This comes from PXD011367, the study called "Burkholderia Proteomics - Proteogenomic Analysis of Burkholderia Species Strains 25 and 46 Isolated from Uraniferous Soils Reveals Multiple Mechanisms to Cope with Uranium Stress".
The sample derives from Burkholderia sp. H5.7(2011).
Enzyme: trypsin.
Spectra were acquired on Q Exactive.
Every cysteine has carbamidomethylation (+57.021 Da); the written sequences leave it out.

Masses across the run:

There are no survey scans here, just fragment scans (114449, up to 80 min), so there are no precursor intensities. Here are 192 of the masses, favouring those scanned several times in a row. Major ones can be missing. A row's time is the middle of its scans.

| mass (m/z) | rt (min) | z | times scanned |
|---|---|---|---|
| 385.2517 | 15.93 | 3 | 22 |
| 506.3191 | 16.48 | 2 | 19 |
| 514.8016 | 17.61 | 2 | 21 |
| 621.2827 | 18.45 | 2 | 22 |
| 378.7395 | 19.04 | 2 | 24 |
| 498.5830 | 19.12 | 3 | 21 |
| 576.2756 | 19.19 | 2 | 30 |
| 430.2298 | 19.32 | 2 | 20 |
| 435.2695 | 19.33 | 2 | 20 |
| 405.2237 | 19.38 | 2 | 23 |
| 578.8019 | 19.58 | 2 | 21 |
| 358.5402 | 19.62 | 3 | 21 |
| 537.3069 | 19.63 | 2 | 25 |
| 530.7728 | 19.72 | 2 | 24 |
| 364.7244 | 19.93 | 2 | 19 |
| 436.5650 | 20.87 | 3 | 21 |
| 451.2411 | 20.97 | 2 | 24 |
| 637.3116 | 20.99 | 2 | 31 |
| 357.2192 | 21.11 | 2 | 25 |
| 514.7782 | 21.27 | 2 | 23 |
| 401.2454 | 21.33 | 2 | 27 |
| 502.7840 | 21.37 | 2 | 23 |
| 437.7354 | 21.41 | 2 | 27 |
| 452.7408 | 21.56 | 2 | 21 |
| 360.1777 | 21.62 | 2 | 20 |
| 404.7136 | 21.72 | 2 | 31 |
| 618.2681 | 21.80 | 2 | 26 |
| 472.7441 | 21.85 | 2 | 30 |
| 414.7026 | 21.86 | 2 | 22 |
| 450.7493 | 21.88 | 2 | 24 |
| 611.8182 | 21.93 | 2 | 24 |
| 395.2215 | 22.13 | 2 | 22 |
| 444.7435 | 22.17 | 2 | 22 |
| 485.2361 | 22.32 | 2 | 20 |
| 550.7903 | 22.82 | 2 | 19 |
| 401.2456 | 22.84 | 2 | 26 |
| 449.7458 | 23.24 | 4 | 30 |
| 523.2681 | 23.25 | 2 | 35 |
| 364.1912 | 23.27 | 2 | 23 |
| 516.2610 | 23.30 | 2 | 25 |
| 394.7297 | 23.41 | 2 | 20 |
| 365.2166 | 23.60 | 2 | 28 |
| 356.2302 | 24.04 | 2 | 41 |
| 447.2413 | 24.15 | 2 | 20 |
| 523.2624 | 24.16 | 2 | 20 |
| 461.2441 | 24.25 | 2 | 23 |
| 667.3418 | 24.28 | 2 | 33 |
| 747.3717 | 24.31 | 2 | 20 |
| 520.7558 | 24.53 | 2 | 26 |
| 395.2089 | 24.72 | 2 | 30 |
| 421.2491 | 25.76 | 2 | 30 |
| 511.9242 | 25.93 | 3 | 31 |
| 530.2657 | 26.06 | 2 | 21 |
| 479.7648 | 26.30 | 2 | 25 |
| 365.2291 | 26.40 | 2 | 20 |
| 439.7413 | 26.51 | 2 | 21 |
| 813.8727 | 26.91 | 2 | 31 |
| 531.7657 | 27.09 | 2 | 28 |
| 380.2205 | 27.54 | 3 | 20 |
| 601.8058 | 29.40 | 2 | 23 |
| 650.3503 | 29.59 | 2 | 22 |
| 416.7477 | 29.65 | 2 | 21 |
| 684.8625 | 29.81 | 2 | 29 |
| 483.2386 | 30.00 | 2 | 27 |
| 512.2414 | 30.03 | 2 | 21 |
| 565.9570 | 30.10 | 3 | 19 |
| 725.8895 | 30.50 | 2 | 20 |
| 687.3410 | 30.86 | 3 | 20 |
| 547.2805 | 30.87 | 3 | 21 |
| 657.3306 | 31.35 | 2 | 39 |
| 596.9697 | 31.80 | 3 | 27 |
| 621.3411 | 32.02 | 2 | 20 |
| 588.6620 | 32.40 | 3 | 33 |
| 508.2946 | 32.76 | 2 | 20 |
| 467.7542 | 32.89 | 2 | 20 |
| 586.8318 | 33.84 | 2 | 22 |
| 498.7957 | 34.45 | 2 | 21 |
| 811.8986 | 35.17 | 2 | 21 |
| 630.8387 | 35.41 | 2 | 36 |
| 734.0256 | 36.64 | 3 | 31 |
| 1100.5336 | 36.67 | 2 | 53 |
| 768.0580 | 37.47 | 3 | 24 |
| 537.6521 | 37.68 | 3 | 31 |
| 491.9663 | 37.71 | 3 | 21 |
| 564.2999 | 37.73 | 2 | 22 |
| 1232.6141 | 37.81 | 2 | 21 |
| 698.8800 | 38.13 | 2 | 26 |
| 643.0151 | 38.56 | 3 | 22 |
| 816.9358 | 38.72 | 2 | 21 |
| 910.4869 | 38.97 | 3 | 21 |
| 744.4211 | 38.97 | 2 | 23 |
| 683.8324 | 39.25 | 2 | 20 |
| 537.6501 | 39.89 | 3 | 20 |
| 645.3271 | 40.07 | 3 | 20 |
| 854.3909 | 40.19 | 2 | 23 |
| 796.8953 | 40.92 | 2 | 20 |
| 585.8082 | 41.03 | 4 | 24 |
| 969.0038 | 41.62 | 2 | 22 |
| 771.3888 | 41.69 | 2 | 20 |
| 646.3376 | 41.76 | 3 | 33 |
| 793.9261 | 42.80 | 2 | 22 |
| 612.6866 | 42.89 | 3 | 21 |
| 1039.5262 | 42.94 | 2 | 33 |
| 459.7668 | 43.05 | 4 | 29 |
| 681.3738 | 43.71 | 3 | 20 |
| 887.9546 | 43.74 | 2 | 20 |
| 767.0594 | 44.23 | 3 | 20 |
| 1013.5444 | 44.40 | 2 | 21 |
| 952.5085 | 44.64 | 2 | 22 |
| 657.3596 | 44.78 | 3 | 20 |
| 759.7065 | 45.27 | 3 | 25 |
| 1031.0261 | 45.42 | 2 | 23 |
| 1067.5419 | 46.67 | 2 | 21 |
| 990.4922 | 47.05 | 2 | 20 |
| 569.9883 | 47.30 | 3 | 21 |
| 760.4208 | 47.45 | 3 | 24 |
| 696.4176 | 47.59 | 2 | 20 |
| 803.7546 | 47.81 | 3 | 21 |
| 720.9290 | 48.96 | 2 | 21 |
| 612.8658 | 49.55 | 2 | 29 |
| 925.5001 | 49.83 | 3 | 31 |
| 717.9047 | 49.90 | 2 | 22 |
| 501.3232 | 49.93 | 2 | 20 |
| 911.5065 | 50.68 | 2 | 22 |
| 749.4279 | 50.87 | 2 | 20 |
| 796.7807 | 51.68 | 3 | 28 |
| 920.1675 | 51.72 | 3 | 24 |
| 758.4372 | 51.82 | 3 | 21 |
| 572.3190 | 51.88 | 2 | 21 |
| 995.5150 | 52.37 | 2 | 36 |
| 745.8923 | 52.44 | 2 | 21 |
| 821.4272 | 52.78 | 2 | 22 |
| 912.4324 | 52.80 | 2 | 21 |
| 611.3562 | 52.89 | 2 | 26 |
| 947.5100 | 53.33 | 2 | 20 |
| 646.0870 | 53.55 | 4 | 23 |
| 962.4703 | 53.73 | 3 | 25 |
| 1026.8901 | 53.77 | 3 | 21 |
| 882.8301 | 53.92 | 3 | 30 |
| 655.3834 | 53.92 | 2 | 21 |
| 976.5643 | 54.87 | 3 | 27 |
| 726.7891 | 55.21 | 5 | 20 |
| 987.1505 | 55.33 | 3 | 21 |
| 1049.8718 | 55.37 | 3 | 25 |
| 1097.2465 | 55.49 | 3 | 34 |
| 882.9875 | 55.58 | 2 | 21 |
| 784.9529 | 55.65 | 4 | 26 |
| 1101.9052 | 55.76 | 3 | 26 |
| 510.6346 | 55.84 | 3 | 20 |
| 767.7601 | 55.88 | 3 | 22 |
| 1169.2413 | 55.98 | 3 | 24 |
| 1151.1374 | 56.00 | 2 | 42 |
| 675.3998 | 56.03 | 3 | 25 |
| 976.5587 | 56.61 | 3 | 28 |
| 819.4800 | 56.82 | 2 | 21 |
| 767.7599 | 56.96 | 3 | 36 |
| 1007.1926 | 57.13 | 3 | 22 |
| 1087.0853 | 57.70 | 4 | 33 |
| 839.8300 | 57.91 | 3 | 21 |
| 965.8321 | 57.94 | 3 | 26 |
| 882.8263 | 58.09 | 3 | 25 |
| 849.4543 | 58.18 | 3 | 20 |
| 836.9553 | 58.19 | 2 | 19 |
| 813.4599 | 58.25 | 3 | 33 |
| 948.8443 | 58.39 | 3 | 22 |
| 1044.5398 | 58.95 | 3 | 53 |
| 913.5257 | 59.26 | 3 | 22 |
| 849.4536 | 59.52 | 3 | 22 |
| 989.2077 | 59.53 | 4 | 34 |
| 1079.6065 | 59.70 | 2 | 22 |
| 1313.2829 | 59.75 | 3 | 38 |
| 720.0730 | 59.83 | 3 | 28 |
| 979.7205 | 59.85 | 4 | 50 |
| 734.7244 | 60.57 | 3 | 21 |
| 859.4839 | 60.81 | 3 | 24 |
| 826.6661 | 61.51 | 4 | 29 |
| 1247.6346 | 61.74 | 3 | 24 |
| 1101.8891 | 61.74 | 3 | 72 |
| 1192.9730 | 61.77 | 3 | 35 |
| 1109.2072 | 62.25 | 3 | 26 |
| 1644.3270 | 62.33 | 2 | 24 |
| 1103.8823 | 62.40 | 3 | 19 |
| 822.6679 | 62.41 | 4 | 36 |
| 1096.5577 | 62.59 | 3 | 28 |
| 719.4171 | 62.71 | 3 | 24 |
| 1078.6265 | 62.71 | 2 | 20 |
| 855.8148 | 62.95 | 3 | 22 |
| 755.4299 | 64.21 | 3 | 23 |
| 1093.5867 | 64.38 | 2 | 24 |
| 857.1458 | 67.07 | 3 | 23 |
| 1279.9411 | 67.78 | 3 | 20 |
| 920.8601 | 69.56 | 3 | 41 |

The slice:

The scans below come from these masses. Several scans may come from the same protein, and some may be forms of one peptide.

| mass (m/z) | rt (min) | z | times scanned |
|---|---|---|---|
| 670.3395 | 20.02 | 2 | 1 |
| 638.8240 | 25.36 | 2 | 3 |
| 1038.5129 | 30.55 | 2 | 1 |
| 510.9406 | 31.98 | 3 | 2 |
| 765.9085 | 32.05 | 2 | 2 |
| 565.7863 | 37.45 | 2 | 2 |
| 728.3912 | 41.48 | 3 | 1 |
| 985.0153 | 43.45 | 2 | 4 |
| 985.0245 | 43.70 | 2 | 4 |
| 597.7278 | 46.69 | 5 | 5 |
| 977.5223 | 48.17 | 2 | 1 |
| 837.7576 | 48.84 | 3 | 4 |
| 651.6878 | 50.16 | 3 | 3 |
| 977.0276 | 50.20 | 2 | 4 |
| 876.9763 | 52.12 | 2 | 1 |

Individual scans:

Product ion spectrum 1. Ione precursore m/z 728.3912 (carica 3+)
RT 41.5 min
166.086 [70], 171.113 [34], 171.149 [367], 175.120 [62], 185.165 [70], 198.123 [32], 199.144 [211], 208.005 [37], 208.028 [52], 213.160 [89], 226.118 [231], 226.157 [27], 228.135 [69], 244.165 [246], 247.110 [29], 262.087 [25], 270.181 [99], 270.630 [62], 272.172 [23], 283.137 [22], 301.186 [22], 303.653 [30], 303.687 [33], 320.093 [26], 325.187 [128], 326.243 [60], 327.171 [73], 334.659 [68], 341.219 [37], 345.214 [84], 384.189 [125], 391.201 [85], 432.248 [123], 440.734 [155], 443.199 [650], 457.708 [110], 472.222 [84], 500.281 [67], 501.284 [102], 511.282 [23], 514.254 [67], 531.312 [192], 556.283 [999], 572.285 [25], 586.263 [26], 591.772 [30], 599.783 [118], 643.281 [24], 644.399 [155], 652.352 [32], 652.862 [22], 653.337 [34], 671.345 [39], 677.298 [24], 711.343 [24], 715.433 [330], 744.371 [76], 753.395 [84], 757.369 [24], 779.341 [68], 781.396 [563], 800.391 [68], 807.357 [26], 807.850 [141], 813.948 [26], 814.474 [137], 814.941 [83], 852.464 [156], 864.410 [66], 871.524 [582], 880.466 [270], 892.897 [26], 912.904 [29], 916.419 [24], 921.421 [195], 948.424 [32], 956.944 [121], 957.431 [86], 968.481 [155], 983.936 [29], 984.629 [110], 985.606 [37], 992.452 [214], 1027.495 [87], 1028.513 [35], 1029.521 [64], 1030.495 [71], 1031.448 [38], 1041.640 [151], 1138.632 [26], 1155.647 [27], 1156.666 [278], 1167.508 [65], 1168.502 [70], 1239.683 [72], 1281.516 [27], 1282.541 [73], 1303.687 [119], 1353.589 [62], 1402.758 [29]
Fragment annotation: 171.113 (internal GL) | 185.165 (internal IV-CO) | 198.123 (internal PQ-CO) | 213.160 (internal IV) | 226.118 (internal PQ) | 226.157 (y(2)-H2O) | 228.135 (internal QV) | 244.165 (y(2)) | 247.110 (internal VM(ox)) | 270.181 (internal LGV) | 320.093 (internal M(ox)N(deam)G) | 325.187 (internal PQV) | 327.171 (b(6)++) | 341.219 (internal LGVA) | 345.214 (y(3)) | 391.201 (b(7)++) | 432.248 (y(4)) | 440.734 (b(8)++) | 443.199 (b(4)) | 472.222 (internal PQVM(ox)) | 514.254 (b(9)++) | 531.312 (y(5)) | 556.283 (b(5)) | 591.772 (b(11)-NH3++) | 644.399 (y(6)) | 652.352 (y(13)++) | 653.337 (b(6)) | 715.433 (y(7)) | 753.395 (a(7)) | 781.396 (b(7)) | 852.464 (a(8)) | 871.524 (y(9)) | 880.466 (b(8)) | 1027.495 (b(9)) | 1041.640 (y(11)) | 1138.632 (y(12)-H2O) | 1156.666 (y(12)) | 1303.687 (y(13)) | 1402.758 (y(14))
Likeliest peptide: GRNDIPQVM(ox)N(deam)GLGVAIVSTPK
Est. probability: 0.95
Source protein: Small ribosomal subunit protein uS8 (rpsH, A0A0J5WE48, Burkholderia cepacia)

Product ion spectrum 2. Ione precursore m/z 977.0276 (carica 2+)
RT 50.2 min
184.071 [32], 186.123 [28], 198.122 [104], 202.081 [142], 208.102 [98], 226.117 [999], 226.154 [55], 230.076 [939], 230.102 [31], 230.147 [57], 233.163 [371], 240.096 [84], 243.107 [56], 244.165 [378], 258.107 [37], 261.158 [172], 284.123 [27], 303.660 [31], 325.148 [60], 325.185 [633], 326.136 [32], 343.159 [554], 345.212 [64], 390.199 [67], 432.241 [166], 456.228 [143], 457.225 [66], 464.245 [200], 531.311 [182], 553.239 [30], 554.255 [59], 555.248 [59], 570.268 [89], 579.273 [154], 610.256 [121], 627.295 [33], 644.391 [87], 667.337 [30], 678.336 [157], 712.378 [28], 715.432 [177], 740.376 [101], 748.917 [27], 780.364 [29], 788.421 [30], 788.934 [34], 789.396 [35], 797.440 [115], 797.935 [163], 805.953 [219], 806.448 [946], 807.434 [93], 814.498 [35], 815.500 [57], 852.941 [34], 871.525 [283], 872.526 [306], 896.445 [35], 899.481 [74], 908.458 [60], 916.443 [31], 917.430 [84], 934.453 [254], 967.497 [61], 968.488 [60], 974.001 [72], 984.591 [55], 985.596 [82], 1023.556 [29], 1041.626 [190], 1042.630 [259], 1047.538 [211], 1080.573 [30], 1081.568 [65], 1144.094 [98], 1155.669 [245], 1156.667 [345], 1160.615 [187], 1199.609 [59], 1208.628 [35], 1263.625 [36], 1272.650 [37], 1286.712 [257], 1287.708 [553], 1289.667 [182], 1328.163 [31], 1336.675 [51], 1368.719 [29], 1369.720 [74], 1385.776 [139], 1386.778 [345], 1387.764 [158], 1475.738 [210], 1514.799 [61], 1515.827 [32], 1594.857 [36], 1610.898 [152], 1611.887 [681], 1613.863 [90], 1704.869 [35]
Against scan 1, this peptide measures about 230.11 Da lighter. The peaks in common include that scan's y(2), y(3), y(4), y(5), y(6), y(7), y(9) and y(11).
Fragment annotation: 202.081 (a(2)) | 226.154 (y(2)-H2O) | 230.076 (b(2)) | 244.165 (y(2)) | 325.148 (b(3)-H2O) | 325.185 (internal PQV) | 326.136 (b(3)-NH3) | 343.159 (b(3)) | 345.212 (y(3)) | 432.241 (y(4)) | 456.228 (internal PQVM) | 531.311 (y(5)) | 570.268 (internal PQVMN) | 644.391 (y(6)) | 667.337 (b(6)) | 715.432 (y(7)) | 748.917 (y(15)-NH3++) | 780.364 (b(7)-H2O) | 797.440 (y(16)-NH3++) | 797.935 (y(16)-NH3++ iso1) | 805.953 (y(16)++) | 814.498 (y(8)) | 871.525 (y(9)) | 872.526 (y(9) iso1) | 1041.626 (y(11)) | 1155.669 (y(12)) | 1156.667 (y(12) iso1) | 1286.712 (y(13)) | 1385.776 (y(14)) | 1610.898 (y(16))
Likeliest peptide: NDIPQVMNGLGVAIVSTPK
Est. probability: 0.99
Source protein: Small ribosomal subunit protein uS8 (rpsH, A0A0J5WE48, Burkholderia cepacia)

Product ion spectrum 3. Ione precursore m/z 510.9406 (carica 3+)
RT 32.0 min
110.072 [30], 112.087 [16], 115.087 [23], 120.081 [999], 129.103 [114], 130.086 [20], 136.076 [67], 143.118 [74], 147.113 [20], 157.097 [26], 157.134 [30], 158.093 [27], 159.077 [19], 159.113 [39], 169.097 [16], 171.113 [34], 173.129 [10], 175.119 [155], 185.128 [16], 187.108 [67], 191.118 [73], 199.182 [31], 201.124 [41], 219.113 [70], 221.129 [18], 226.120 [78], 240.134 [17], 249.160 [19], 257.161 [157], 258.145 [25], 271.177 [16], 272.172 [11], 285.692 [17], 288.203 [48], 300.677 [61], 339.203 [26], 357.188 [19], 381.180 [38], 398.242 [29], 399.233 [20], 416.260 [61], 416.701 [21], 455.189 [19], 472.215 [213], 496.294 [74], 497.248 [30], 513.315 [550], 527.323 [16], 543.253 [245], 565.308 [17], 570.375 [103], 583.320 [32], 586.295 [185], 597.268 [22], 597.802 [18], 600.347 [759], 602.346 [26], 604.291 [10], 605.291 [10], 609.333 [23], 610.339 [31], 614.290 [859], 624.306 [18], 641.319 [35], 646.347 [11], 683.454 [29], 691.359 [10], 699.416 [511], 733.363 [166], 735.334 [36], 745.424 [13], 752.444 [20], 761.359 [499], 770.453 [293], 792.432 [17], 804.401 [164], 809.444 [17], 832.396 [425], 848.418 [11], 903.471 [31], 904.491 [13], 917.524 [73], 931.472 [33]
Fragment annotation: 112.087 (imm(R-NH3)) | 120.081 (imm(F)) | 143.118 (internal AV-CO) | 158.093 (y(1)-NH3) | 159.113 (internal VS-CO) | 169.097 (internal VS-H2O) | 171.113 (internal AV) | 175.119 (y(1)) | 187.108 (internal VS) | 191.118 (internal AF-CO) | 219.113 (internal AF) | 226.120 (internal PQ) | 240.134 (internal AVS-H2O) | 257.161 (y(4)++) | 258.145 (internal AVS) | 271.177 (y(2)-NH3) | 288.203 (y(2)) | 300.677 (y(5)++) | 339.203 (internal PQI) | 357.188 (b(3)) | 381.180 (b(7)++) | 399.233 (y(3)-NH3) | 416.260 (y(3)) | 416.701 (b(8)++) | 455.189 (b(4)-NH3) | 472.215 (b(4)) | 513.315 (y(4)) | 543.253 (b(5)) | 583.320 (y(5)-NH3) | 586.295 (a(6)) | 597.268 (b(6)-NH3) | 600.347 (y(5)) | 614.290 (b(6)) | 699.416 (y(6)) | 733.363 (a(7)) | 752.444 (y(7)-H2O) | 761.359 (b(7)) | 770.453 (y(7)) | 804.401 (a(8)) | 832.396 (b(8)) | 903.471 (a(9)) | 917.524 (y(8)) | 931.472 (b(9))
Likeliest peptide: RAEDAAFAVSPQIR
Est. probability: 0.99
Source protein: Metalloprotease PmbA (pmbA, A0A102MNM3, Burkholderia ubonensis)

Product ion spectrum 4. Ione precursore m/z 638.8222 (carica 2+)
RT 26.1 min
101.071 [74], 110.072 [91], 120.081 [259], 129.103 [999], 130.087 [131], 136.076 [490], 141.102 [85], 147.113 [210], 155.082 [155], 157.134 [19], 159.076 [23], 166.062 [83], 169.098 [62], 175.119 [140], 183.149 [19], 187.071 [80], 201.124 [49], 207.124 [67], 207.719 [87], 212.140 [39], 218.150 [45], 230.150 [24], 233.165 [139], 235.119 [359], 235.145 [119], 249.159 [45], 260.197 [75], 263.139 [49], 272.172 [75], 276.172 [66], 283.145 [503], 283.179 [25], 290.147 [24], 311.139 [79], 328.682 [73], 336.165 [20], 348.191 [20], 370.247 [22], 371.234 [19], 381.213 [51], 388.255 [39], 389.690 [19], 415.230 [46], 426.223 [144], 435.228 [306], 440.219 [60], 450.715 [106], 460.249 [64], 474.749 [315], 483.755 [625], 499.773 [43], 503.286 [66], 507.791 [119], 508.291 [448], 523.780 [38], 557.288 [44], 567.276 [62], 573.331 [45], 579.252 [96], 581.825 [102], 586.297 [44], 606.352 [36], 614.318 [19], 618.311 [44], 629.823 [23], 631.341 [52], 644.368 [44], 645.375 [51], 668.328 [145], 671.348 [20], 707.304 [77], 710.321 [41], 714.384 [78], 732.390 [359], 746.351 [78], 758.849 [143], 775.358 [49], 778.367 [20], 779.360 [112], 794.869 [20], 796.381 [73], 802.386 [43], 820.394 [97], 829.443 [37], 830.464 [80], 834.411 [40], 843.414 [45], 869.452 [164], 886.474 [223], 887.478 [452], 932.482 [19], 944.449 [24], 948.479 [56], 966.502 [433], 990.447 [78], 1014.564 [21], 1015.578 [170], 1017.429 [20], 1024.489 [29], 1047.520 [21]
Fragment annotation: 101.071 (imm(Q)) | 110.072 (imm(H)) | 120.081 (imm(F)) | 129.103 (y(1)-H2O) | 130.087 (y(1)-NH3) | 136.076 (imm(Y)) | 147.113 (y(1)) | 207.124 (internal PH-CO) | 235.119 (internal PH) | 260.197 (y(2)) | 283.145 (a(2)) | 311.139 (b(2)) | 336.165 (internal PHT) | 370.247 (y(3)-H2O) | 388.255 (y(3)) | 426.223 (y(7)-H2O++) | 435.228 (y(7)++) | 474.749 (y(8)-H2O++) | 483.755 (y(8)++) | 503.286 (y(4)) | 557.288 (y(9)++) | 579.252 (internal PHTQD) | 614.318 (y(5)-NH3) | 631.341 (y(5)) | 714.384 (y(6)-H2O) | 732.390 (y(6)) | 869.452 (y(7)) | 966.502 (y(8))
Likeliest peptide: YFPHTQDQLK
Est. probability: 0.99
Source protein: Metalloprotease PmbA (pmbA, A0A102MNM3, Burkholderia ubonensis)

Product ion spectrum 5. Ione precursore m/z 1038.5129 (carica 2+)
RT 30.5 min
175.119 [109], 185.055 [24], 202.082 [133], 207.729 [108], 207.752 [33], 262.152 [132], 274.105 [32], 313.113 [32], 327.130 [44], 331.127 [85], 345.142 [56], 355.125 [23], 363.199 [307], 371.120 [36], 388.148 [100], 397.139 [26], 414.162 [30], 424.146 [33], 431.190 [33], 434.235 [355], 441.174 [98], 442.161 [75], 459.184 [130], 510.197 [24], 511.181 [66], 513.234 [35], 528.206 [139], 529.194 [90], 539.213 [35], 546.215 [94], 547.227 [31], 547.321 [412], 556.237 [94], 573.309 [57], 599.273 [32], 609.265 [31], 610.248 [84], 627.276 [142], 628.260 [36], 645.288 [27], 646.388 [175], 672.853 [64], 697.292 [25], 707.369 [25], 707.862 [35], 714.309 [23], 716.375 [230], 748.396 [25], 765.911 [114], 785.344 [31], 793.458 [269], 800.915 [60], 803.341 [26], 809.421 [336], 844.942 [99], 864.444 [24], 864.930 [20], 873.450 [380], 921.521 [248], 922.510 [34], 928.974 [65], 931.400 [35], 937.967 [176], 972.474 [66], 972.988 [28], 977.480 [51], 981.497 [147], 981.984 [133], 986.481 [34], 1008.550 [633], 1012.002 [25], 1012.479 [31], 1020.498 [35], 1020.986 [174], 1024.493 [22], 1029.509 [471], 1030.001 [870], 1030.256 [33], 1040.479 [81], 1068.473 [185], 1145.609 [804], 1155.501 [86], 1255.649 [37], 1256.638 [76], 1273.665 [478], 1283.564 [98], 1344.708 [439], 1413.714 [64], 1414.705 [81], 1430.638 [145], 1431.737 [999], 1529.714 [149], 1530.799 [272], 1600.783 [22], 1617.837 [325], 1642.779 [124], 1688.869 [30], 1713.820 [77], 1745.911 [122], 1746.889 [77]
Fragment annotation: 175.119 (y(1)) | 185.055 (b(2)-NH3) | 202.082 (b(2)) | 262.152 (y(2)) | 274.105 (internal SEG) | 313.113 (b(3)-H2O) | 331.127 (b(3)) | 345.142 (internal SEGA) | 363.199 (y(3)) | 371.120 (b(4)-NH3) | 388.148 (b(4)) | 431.190 (a(5)) | 434.235 (y(4)) | 441.174 (b(5)-H2O) | 442.161 (b(5)-NH3) | 459.184 (b(5)) | 528.206 (b(6)-H2O) | 529.194 (b(6)-NH3) | 546.215 (b(6)) | 547.321 (y(5)) | 573.309 (y(10)++) | 627.276 (b(7)-H2O) | 628.260 (b(7)-NH3) | 645.288 (b(7)) | 646.388 (y(6)) | 672.853 (y(12)++) | 707.369 (y(13)-H2O++) | 707.862 (y(13)-NH3++) | 714.309 (b(8)-H2O) | 716.375 (y(13)++) | 765.911 (y(14)++) | 785.344 (b(9)-H2O) | 793.458 (y(7)) | 800.915 (y(15)-NH3++) | 809.421 (y(15)++) | 844.942 (y(16)++) | 864.444 (y(17)-H2O++) | 864.930 (y(17)-NH3++) | 873.450 (y(17)++) | 921.521 (y(8)) | 928.974 (y(18)-H2O++) | 931.400 (b(10)) | 937.967 (y(18)++) | 972.474 (y(19)-H2O++) | 972.988 (y(19)-NH3++) | 981.497 (y(19)++) | 1008.550 (y(9)) | 1029.509 (precursor-H2O++) | 1030.001 (precursor-NH3++) | 1040.479 (a(11)) | 1068.473 (b(11)) | 1145.609 (y(10)) | 1155.501 (b(12)) | 1255.649 (y(11)-H2O) | 1256.638 (y(11)-NH3) | 1273.665 (y(11)) | 1283.564 (b(13)) | 1344.708 (y(12)) | 1413.714 (y(13)-H2O) | 1414.705 (y(13)-NH3) | 1430.638 (b(14)) | 1431.737 (y(13)) | 1529.714 (b(15)) | 1530.799 (y(14)) | 1617.837 (y(15)) | 1642.779 (b(16)) | 1688.869 (y(16)) | 1713.820 (b(17)) | 1745.911 (y(17))
Likeliest peptide: NSEGASVSAQHSQFVLATSR
Est. probability: 0.99
Source protein: Metalloprotease PmbA (pmbA, A0A102MNM3, Burkholderia ubonensis)

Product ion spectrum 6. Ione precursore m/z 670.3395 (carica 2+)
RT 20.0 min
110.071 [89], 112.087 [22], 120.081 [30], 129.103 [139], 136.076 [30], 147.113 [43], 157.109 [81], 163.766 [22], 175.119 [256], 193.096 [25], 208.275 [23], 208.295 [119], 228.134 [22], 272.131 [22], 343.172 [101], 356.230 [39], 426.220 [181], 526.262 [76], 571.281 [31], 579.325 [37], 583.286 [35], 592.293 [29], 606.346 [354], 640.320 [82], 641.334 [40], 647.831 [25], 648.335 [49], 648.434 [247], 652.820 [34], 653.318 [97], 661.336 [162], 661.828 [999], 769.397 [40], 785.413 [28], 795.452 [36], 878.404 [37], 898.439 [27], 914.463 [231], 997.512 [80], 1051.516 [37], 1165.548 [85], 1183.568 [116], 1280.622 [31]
Fragment annotation: 110.071 (imm(H)) | 112.087 (imm(R-NH3)) | 157.109 (y(1)-H2O) | 175.119 (y(1)) | 272.131 (y(2)-NH3) | 343.172 (b(3)) | 426.220 (y(3)) | 526.262 (b(9)++) | 571.281 (b(5)) | 583.286 (b(10)++) | 592.293 (y(10)++) | 661.336 (precursor-H2O++) | 661.828 (precursor-NH3++) | 769.397 (y(6)) | 785.413 (b(7)) | 898.439 (y(7)) | 914.463 (b(8)) | 997.512 (y(8)) | 1051.516 (b(9)) | 1165.548 (b(10)) | 1183.568 (y(10))
Likeliest peptide: RGEVETIEHNR
Est. probability: 0.99
Source protein: Metalloprotease PmbA (pmbA, A0A102MNM3, Burkholderia ubonensis)

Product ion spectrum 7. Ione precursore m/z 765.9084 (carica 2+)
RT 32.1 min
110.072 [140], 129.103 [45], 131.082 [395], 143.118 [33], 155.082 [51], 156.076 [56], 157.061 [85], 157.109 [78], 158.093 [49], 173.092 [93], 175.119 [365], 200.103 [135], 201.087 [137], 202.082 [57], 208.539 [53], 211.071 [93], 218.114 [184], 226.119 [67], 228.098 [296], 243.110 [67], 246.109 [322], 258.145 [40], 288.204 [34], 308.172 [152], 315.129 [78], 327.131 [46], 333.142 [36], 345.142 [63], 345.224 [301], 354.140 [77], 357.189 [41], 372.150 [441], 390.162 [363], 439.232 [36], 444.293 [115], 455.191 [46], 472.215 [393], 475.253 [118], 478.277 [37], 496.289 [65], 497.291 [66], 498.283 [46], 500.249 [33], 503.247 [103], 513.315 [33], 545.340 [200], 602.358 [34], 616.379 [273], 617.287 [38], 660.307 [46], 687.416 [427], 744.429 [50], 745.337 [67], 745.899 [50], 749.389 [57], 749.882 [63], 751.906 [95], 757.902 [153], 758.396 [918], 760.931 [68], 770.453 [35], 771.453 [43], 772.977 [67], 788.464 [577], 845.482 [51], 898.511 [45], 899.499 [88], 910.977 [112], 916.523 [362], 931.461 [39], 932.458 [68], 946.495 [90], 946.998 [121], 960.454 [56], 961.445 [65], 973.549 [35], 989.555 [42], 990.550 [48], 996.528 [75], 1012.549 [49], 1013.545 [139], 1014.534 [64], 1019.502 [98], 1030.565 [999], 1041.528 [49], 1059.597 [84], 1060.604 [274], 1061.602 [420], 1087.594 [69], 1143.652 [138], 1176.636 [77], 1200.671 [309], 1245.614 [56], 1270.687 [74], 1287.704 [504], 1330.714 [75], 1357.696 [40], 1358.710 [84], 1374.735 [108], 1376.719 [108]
Same neutral mass as scan 3, at another charge and at about the same time. The peaks in common include scan 3's b(3), b(4), b(9), y(1), y(2), y(4) and y(7).
Fragment annotation: 157.109 (y(1)-H2O) | 158.093 (y(1)-NH3) | 175.119 (y(1)) | 288.204 (y(2)) | 357.189 (b(3)) | 455.191 (b(4)-NH3) | 472.215 (b(4)) | 496.289 (y(4)-NH3) | 513.315 (y(4)) | 770.453 (y(7)) | 931.461 (b(9)) | 1059.597 (y(10))
Likeliest peptide: RAEDAAFAVSPQIR
Est. probability: 0.90
Source protein: Metalloprotease PmbA (pmbA, A0A102MNM3, Burkholderia ubonensis)

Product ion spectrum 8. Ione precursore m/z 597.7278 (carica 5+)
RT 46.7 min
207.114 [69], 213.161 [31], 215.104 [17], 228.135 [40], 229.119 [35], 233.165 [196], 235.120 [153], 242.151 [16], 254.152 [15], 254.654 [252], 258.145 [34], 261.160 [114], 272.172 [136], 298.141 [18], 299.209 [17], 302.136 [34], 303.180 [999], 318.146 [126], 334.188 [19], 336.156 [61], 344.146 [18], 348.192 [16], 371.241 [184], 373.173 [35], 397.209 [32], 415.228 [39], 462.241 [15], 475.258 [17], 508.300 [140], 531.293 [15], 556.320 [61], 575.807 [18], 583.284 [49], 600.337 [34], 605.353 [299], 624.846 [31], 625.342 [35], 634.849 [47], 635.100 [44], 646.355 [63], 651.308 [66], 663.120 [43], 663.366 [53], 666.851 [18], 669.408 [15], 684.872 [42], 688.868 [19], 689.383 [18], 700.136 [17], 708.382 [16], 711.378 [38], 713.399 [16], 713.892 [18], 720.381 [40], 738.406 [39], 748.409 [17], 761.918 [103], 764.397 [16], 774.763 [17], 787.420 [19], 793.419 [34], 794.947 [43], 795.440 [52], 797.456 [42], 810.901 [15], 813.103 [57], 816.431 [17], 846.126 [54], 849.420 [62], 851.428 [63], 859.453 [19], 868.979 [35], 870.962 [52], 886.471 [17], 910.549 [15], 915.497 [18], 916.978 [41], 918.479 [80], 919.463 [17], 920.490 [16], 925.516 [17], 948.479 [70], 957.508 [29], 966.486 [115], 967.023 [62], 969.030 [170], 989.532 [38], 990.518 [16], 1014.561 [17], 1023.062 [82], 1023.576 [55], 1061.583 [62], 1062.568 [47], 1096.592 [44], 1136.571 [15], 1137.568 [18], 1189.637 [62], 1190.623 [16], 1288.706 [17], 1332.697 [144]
Fragment annotation: 213.161 (internal LV) | 215.104 (internal VD) | 228.135 (internal VQ) | 229.119 (internal VE) | 233.165 (internal FL-CO) | 235.120 (internal PH) | 242.151 (internal QI) | 254.654 (y(4)++) | 258.145 (internal SLG) | 261.160 (internal FL) | 272.172 (y(2)) | 299.209 (internal LGK) | 302.136 (internal VDS) | 303.180 (y(5)++) | 318.146 (b(3)-H2O) | 334.188 (internal PHV) | 336.156 (b(3)) | 344.146 (internal VED) | 348.192 (internal SFL) | 371.241 (y(3)) | 373.173 (internal DSLG) | 397.209 (y(10)+++) | 475.258 (internal FLVD) | 508.300 (y(4)) | 531.293 (y(9)++) | 605.353 (y(5)) | 646.355 (y(17)+++) | 720.381 (y(6)) | 761.918 (y(13)++) | 774.763 (y(21)+++) | 813.103 (y(22)+++) | 846.126 (y(23)+++) | 849.420 (y(7)) | 870.962 (y(15)++) | 948.479 (y(8)) | 969.030 (y(17)++) | 1061.583 (y(9)) | 1189.637 (y(10)) | 1190.623 (b(22)++) | 1288.706 (y(11))
Likeliest peptide: TSFLVDSLGKPVFAPHVQIVEDPHVPR
Est. probability: 0.98
Source protein: Metalloprotease PmbA (pmbA, A0A102MNM3, Burkholderia ubonensis)

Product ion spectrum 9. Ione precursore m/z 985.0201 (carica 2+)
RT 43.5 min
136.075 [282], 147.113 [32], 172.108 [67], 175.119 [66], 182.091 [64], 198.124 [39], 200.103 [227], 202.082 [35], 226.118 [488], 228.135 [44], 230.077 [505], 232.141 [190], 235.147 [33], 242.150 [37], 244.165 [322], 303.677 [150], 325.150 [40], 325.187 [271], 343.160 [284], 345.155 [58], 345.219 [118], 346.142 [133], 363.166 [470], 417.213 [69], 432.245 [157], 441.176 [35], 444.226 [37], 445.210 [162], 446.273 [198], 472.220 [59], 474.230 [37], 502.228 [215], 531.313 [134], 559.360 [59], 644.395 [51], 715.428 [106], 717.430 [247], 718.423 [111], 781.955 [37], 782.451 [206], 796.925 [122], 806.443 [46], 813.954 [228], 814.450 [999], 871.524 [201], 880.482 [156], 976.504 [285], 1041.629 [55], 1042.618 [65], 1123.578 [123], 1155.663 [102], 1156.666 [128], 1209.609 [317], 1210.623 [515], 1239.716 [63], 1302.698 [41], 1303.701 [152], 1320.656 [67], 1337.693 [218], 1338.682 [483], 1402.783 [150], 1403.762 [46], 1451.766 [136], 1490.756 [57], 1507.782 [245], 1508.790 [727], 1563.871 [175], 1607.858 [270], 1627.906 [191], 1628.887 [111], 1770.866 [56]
Compared with scan 2, the neutral mass is about 15.98 Da heavier. The peaks in common include that scan's y(3), y(4), y(5), y(6), y(7), y(9), y(11) and y(12). Moved by the same mass, divided by the ion's charge: scan 2's y(13) to 1302.698, y(16)++ to 813.954.
Fragment annotation: 147.113 (y(1)) | 202.082 (a(2)) | 228.135 (internal GLG) | 230.077 (b(2)) | 244.165 (y(2)) | 325.150 (b(3)-H2O) | 325.187 (internal PQV) | 343.160 (b(3)) | 345.219 (y(3)) | 432.245 (y(4)) | 472.220 (internal PQVM(ox)) | 531.313 (y(5)) | 644.395 (y(6)) | 715.428 (y(7)) | 813.954 (y(16)++) | 871.524 (y(9)) | 976.504 (precursor-NH3++) | 1041.629 (y(11)) | 1155.663 (y(12)) | 1156.666 (y(12) iso1) | 1302.698 (y(13))
Likeliest peptide: NDIPQVM(ox)NGLGVAIVSTPK
Est. probability: 0.99
Source protein: Small ribosomal subunit protein uS8 (rpsH, A0A0J5WE48, Burkholderia cepacia)

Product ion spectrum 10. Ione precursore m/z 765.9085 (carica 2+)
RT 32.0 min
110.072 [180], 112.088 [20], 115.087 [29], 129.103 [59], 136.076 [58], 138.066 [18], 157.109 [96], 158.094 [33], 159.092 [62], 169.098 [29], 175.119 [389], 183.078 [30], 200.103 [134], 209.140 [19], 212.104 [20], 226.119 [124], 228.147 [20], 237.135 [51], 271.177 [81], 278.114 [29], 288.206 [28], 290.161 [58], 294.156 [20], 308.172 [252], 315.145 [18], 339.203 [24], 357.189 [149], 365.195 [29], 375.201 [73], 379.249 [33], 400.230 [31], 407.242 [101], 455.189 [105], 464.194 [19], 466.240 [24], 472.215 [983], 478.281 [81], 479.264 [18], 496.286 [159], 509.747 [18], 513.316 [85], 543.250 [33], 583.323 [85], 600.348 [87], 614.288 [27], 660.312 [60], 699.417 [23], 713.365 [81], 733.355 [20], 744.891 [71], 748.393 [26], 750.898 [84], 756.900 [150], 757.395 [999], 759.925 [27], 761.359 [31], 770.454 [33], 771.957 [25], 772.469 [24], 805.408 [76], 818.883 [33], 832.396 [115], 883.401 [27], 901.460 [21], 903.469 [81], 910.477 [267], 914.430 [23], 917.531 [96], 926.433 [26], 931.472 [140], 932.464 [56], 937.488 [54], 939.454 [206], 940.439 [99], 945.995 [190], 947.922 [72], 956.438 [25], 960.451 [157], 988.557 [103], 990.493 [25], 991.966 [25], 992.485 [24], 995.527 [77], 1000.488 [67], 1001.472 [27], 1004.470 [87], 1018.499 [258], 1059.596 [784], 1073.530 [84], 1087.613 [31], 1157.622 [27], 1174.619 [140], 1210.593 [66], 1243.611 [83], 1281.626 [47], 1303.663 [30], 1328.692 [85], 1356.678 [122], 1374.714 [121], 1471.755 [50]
The same precursor as scan 7 and at about the same time. Recurring here: that scan's b(3), b(4), b(9), y(1), y(2), y(4), y(7) and y(10).
Fragment annotation: 112.088 (imm(R-NH3)) | 157.109 (y(1)-H2O) | 158.094 (y(1)-NH3) | 175.119 (y(1)) | 226.119 (internal PQ) | 228.147 (b(2)) | 271.177 (y(2)-NH3) | 288.206 (y(2)) | 339.203 (internal PQI) | 357.189 (b(3)) | 455.189 (b(4)-NH3) | 466.240 (b(9)++) | 472.215 (b(4)) | 496.286 (y(4)-NH3) | 509.747 (b(10)++) | 513.316 (y(4)) | 543.250 (b(5)) | 583.323 (y(5)-NH3) | 600.348 (y(5)) | 614.288 (b(6)) | 699.417 (y(6)) | 756.900 (precursor-H2O++) | 757.395 (precursor-NH3++) | 761.359 (b(7)) | 770.454 (y(7)) | 832.396 (b(8)) | 903.469 (a(9)) | 914.430 (b(9)-NH3) | 917.531 (y(8)) | 931.472 (b(9)) | 988.557 (y(9)) | 1000.488 (b(10)-H2O) | 1001.472 (b(10)-NH3) | 1018.499 (b(10)) | 1059.596 (y(10)) | 1174.619 (y(11)) | 1243.611 (b(12)) | 1303.663 (y(12)) | 1328.692 (a(13)) | 1356.678 (b(13)) | 1374.714 (y(13))
Likeliest peptide: RAEDAAFAVSPQIR
Est. probability: 0.99
Source protein: Metalloprotease PmbA (pmbA, A0A102MNM3, Burkholderia ubonensis)

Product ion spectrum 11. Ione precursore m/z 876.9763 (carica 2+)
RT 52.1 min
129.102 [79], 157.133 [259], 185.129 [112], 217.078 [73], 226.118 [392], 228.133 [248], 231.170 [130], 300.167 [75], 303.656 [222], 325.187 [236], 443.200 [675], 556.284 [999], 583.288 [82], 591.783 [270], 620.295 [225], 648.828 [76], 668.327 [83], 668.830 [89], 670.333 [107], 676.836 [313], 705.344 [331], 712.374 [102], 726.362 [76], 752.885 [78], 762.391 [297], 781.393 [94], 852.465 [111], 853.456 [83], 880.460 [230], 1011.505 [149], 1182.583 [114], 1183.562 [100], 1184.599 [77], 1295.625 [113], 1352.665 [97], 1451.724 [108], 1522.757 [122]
Compared with scan 1, this peptide measures about 430.21 Da lighter. The peaks in common include scan 1's b(4), b(5), b(7) and b(8).
Fragment annotation: 157.133 (internal AI-CO) | 185.129 (internal AI) | 226.118 (internal PQ) | 228.133 (internal QV) | 231.170 (y(2)) | 325.187 (internal PQV) | 443.200 (b(4)) | 556.284 (b(5)) | 591.783 (b(11)++) | 668.327 (b(13)-NH3++) | 668.830 (b(13)-NH3++ iso1) | 676.836 (b(13)++) | 726.362 (b(14)++) | 752.885 (b(15)-H2O++) | 781.393 (b(7)) | 852.465 (a(8)) | 880.460 (b(8)) | 1011.505 (b(9)) | 1182.583 (b(11)) | 1352.665 (b(13)) | 1451.724 (b(14)) | 1522.757 (b(15))
Likeliest peptide: GRNDIPQVMNGLGVAIV
Est. probability: 0.99
Source protein: Small ribosomal subunit protein uS8 (rpsH, A0A0J5WE48, Burkholderia cepacia)

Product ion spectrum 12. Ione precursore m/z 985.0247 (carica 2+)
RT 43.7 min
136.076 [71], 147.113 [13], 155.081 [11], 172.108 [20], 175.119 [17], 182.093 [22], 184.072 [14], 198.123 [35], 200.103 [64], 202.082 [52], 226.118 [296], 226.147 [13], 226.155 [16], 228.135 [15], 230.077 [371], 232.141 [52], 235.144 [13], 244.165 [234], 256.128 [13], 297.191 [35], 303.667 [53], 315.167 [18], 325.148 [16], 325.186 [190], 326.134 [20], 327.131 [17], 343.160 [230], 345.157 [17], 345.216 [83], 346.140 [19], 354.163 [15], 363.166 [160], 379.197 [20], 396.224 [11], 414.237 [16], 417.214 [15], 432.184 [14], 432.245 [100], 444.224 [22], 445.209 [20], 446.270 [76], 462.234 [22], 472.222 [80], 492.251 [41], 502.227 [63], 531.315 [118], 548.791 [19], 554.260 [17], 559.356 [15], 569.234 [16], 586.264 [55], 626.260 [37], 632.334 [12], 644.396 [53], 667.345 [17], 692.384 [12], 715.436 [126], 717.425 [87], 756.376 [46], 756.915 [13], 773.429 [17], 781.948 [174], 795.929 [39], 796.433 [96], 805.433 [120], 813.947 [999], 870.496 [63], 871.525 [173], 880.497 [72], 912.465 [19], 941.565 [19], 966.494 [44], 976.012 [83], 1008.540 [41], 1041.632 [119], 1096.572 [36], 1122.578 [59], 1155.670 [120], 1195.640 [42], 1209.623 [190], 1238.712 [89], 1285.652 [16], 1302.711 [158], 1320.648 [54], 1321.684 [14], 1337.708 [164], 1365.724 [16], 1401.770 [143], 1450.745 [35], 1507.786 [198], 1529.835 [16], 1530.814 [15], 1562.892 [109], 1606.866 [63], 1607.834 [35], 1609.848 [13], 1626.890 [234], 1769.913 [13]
Same precursor as scan 9 and at about the same time. The peaks in common include scan 9's y(5), y(6), y(7), y(9), y(11), y(12), y(13) and y(16)++.
Fragment annotation: 147.113 (y(1)) | 198.123 (internal PQ-CO) | 202.082 (a(2)) | 226.118 (internal PQ) | 226.155 (y(2)-H2O) | 228.135 (internal QV) | 230.077 (b(2)) | 244.165 (y(2)) | 315.167 (a(3)) | 325.148 (b(3)-H2O) | 325.186 (internal PQV) | 326.134 (b(3)-NH3) | 343.160 (b(3)) | 345.216 (y(3)) | 414.237 (y(4)-H2O) | 432.245 (y(4)) | 472.222 (internal PQVM(ox)) | 531.315 (y(5)) | 586.264 (internal PQVM(ox)N) | 644.396 (y(6)) | 667.345 (b(6)) | 692.384 (y(14)-H2O++) | 715.436 (y(7)) | 756.915 (y(15)-NH3++) | 781.948 (y(16)-CH4SO++) | 805.433 (y(16)-NH3++) | 813.947 (y(16)++) | 870.496 (y(17)++) | 871.525 (y(9)) | 976.012 (precursor-H2O++) | 1041.632 (y(11)) | 1155.670 (y(12)) | 1238.712 (y(13)-CH4SO) | 1302.711 (y(13)) | 1401.770 (y(14)) | 1529.835 (y(15)) | 1562.892 (y(16)-CH4SO) | 1609.848 (y(16)-NH3) | 1626.890 (y(16))
Likeliest peptide: NDIPQVM(ox)NGLGVAIVSTPK
Est. probability: 0.99
Source protein: Small ribosomal subunit protein uS8 (rpsH, A0A0J5WE48, Burkholderia cepacia)
Likely interfering peptide: QAYVGLDSDRFGTLTLGR (2+), giving 175.119 (y(1)) | 200.103 (b(2)) | 232.141 (y(2)) | 363.166 (b(3)) | 446.270 (y(4)) | 462.234 (b(4)) | 559.356 (y(5)) | 717.425 (y(7)) | 1507.786 (y(14)) | 1769.913 (y(16))

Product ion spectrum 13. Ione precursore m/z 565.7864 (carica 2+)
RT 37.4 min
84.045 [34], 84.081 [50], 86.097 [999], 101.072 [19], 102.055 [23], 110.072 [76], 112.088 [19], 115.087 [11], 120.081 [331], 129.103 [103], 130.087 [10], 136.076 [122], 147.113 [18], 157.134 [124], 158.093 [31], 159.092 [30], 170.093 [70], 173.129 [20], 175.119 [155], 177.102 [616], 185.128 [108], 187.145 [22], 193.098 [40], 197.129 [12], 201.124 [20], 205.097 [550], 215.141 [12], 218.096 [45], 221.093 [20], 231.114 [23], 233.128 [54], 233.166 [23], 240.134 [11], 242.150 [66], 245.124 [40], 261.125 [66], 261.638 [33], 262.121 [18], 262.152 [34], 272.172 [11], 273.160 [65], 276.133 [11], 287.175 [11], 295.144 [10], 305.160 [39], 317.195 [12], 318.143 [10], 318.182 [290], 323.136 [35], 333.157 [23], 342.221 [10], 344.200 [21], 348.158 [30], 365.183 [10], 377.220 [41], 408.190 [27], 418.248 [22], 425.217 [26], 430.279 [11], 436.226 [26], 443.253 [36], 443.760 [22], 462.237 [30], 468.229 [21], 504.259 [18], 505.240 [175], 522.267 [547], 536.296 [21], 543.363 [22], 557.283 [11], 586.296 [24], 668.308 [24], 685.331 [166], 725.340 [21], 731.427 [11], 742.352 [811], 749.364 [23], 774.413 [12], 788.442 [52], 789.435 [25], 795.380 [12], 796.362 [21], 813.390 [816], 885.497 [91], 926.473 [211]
Fragment annotation: 86.097 (imm(L/I)) | 112.088 (imm(R-NH3)) | 120.081 (imm(F)) | 136.076 (imm(Y)) | 157.134 (internal LA-CO) | 158.093 (y(1)-NH3) | 175.119 (y(1)) | 177.102 (a(2)) | 185.128 (internal LA) | 193.098 (internal GY-CO) | 205.097 (b(2)) | 221.093 (internal GY) | 233.128 (internal YP-CO) | 242.150 (internal LAG) | 245.124 (y(2)-NH3) | 261.125 (internal YP) | 262.152 (y(2)) | 318.143 (internal GYP) | 318.182 (b(3)) | 348.158 (internal PYS) | 408.190 (y(3)-NH3) | 425.217 (y(3)) | 504.259 (y(4)-H2O) | 505.240 (y(4)-NH3) | 522.267 (y(4)) | 668.308 (y(5)-NH3) | 685.331 (y(5)) | 742.352 (y(6)) | 795.380 (y(7)-H2O) | 796.362 (y(7)-NH3) | 813.390 (y(7)) | 926.473 (y(8))
Likeliest peptide: GFLAGYPYSR
Est. probability: 0.99
Source protein: Metalloprotease PmbA (pmbA, A0A102MNM3, Burkholderia ubonensis)

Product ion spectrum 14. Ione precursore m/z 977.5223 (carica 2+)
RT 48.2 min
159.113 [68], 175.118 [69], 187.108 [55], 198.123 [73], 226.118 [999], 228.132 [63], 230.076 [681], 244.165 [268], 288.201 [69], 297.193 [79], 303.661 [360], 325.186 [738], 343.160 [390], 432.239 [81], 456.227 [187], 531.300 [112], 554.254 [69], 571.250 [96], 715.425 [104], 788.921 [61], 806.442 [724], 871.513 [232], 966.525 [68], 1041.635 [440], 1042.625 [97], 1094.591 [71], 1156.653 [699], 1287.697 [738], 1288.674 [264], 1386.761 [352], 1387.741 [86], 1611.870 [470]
Relative to scan 2, the neutral mass is about 0.99 Da heavier. Shared peaks include scan 2's b(2), b(3), y(2), y(4), y(7), y(9) and y(11). Moved by the same mass, divided by the ion's charge: that scan's y(12) to 1156.653, y(13) to 1287.697, y(14) to 1386.761, y(16) to 1611.870, y(16)++ to 806.442.
Fragment annotation: 159.113 (internal VS-CO) | 187.108 (internal VS) | 198.123 (internal PQ-CO) | 226.118 (internal PQ) | 228.132 (internal QV) | 230.076 (b(2)) | 244.165 (y(2)) | 325.186 (internal PQV) | 343.160 (b(3)) | 432.239 (y(4)) | 456.227 (internal PQVM) | 571.250 (internal PQVMN(deam)) | 715.425 (y(7)) | 806.442 (y(16)++) | 871.513 (y(9)) | 1041.635 (y(11)) | 1156.653 (y(12)) | 1287.697 (y(13)) | 1386.761 (y(14)) | 1611.870 (y(16))
Likeliest peptide: NDIPQVMN(deam)GLGVAIVSTPK
Est. probability: 0.99
Source protein: Small ribosomal subunit protein uS8 (rpsH, A0A0J5WE48, Burkholderia cepacia)

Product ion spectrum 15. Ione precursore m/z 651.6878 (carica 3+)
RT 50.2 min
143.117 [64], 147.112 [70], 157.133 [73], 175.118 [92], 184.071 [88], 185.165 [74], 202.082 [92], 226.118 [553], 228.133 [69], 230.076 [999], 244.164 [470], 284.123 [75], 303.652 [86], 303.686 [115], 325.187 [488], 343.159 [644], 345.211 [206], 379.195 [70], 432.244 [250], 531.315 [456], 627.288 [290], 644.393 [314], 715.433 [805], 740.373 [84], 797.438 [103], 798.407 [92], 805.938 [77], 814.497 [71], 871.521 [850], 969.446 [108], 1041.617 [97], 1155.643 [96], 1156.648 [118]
Same neutral mass as scan 2, in a different charge state and at about the same time. The peaks in common include that scan's y(4), y(5), y(6), y(7), y(8), y(9), y(11) and y(16)++.
Fragment annotation: 147.112 (y(1)) | 202.082 (a(2)) | 226.118 (internal PQ) | 228.133 (internal QV) | 230.076 (b(2)) | 244.164 (y(2)) | 325.187 (internal PQV) | 343.159 (b(3)) | 345.211 (y(3)) | 432.244 (y(4)) | 531.315 (y(5)) | 627.288 (internal PQVMNG) | 644.393 (y(6)) | 715.433 (y(7)) | 797.438 (y(16)-NH3++) | 805.938 (y(16)++) | 814.497 (y(8)) | 871.521 (y(9)) | 969.446 (b(9)) | 1041.617 (y(11))
Likeliest peptide: NDIPQVMNGLGVAIVSTPK
Est. probability: 0.99
Source protein: Small ribosomal subunit protein uS8 (rpsH, A0A0J5WE48, Burkholderia cepacia)

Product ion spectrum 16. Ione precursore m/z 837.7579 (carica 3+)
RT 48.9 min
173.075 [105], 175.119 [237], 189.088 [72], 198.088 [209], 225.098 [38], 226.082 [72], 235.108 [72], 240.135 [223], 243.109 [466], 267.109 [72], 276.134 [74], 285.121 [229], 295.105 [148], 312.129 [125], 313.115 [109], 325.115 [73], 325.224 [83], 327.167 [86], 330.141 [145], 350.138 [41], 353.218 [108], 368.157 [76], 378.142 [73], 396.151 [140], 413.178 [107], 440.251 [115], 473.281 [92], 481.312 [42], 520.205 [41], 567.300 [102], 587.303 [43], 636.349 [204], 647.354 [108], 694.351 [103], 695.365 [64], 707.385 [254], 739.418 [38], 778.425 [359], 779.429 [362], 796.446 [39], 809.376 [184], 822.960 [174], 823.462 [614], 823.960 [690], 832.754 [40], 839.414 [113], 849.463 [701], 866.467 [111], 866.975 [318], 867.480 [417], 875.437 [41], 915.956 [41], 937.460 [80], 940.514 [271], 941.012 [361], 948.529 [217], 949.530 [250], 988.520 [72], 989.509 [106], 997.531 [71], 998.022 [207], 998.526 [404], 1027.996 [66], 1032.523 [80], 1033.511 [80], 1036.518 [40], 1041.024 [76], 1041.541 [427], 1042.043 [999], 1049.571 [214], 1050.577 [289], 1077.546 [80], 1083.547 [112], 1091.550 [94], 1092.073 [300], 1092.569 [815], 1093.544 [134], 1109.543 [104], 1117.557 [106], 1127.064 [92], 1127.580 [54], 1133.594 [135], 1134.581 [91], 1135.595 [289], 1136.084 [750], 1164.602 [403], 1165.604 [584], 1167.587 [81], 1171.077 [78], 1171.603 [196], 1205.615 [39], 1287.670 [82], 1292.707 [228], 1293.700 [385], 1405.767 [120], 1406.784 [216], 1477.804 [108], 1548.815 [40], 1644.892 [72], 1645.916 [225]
Fragment annotation: 175.119 (y(1)) | 225.098 (b(3)-H2O) | 226.082 (b(3)-NH3) | 240.135 (internal PAA) | 243.109 (b(3)) | 312.129 (b(4)-H2O) | 313.115 (b(4)-NH3) | 327.167 (internal SPAA) | 330.141 (b(4)) | 350.138 (internal SDF) | 353.218 (internal PAAI) | 413.178 (b(5)-H2O) | 473.281 (y(4)) | 481.312 (internal PAAIK) | 636.349 (y(5)) | 707.385 (y(6)) | 778.425 (y(7)) | 779.429 (y(7) iso1) | 822.960 (y(16)++) | 849.463 (y(8)) | 866.467 (y(17)++) | 948.529 (y(9)) | 949.530 (y(9) iso1) | 988.520 (y(19)-H2O++) | 997.531 (y(19)++) | 1032.523 (y(20)-NH3++) | 1041.024 (y(20)++) | 1049.571 (y(10)) | 1091.550 (y(21)++) | 1164.602 (y(11)) | 1292.707 (y(12)) | 1405.767 (y(13)) | 1644.892 (y(16))
Likeliest peptide: GNASTSDFSPAAIKDTVAAAYNIAR
Est. probability: 0.98
Source protein: Metalloprotease PmbA (pmbA, A0A102MNM3, Burkholderia ubonensis)

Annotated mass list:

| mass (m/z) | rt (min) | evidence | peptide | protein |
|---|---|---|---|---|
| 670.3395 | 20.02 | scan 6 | RGEVETIEHNR | pmbA |
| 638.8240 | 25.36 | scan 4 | YFPHTQDQLK | pmbA |
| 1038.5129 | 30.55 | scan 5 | NSEGASVSAQHSQFVLATSR | pmbA |
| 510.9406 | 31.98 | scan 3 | RAEDAAFAVSPQIR | pmbA |
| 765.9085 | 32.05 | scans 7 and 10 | RAEDAAFAVSPQIR | pmbA |
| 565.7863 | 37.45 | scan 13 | GFLAGYPYSR | pmbA |
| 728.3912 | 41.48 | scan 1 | GRNDIPQVM(ox)N(deam)GLGVAIVSTPK | rpsH |
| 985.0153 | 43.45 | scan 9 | NDIPQVM(ox)NGLGVAIVSTPK | rpsH |
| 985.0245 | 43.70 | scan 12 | NDIPQVM(ox)NGLGVAIVSTPK | rpsH |
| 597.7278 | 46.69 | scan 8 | TSFLVDSLGKPVFAPHVQIVEDPHVPR | pmbA |
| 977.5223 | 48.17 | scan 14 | NDIPQVMN(deam)GLGVAIVSTPK | rpsH |
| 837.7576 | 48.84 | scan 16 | GNASTSDFSPAAIKDTVAAAYNIAR | pmbA |
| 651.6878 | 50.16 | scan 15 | NDIPQVMNGLGVAIVSTPK | rpsH |
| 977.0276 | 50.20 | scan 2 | NDIPQVMNGLGVAIVSTPK | rpsH |
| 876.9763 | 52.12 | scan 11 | GRNDIPQVMNGLGVAIV | rpsH |

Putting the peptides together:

- Scans 1, 2, 9, 11, 12, 14 and 15: 3 peptides of Small ribosomal subunit protein uS8 (rpsH, A0A0J5WE48, Burkholderia cepacia). These scans cover residues 89-109 of its 131 residues.
- Scans 3, 4, 5, 6, 7, 8, 10, 13 and 16: 7 peptides of Metalloprotease PmbA (pmbA, A0A102MNM3, Burkholderia ubonensis). These scans cover residues 11-20, 54-64, 79-103, 145-188 and 275-301 of its 456 residues.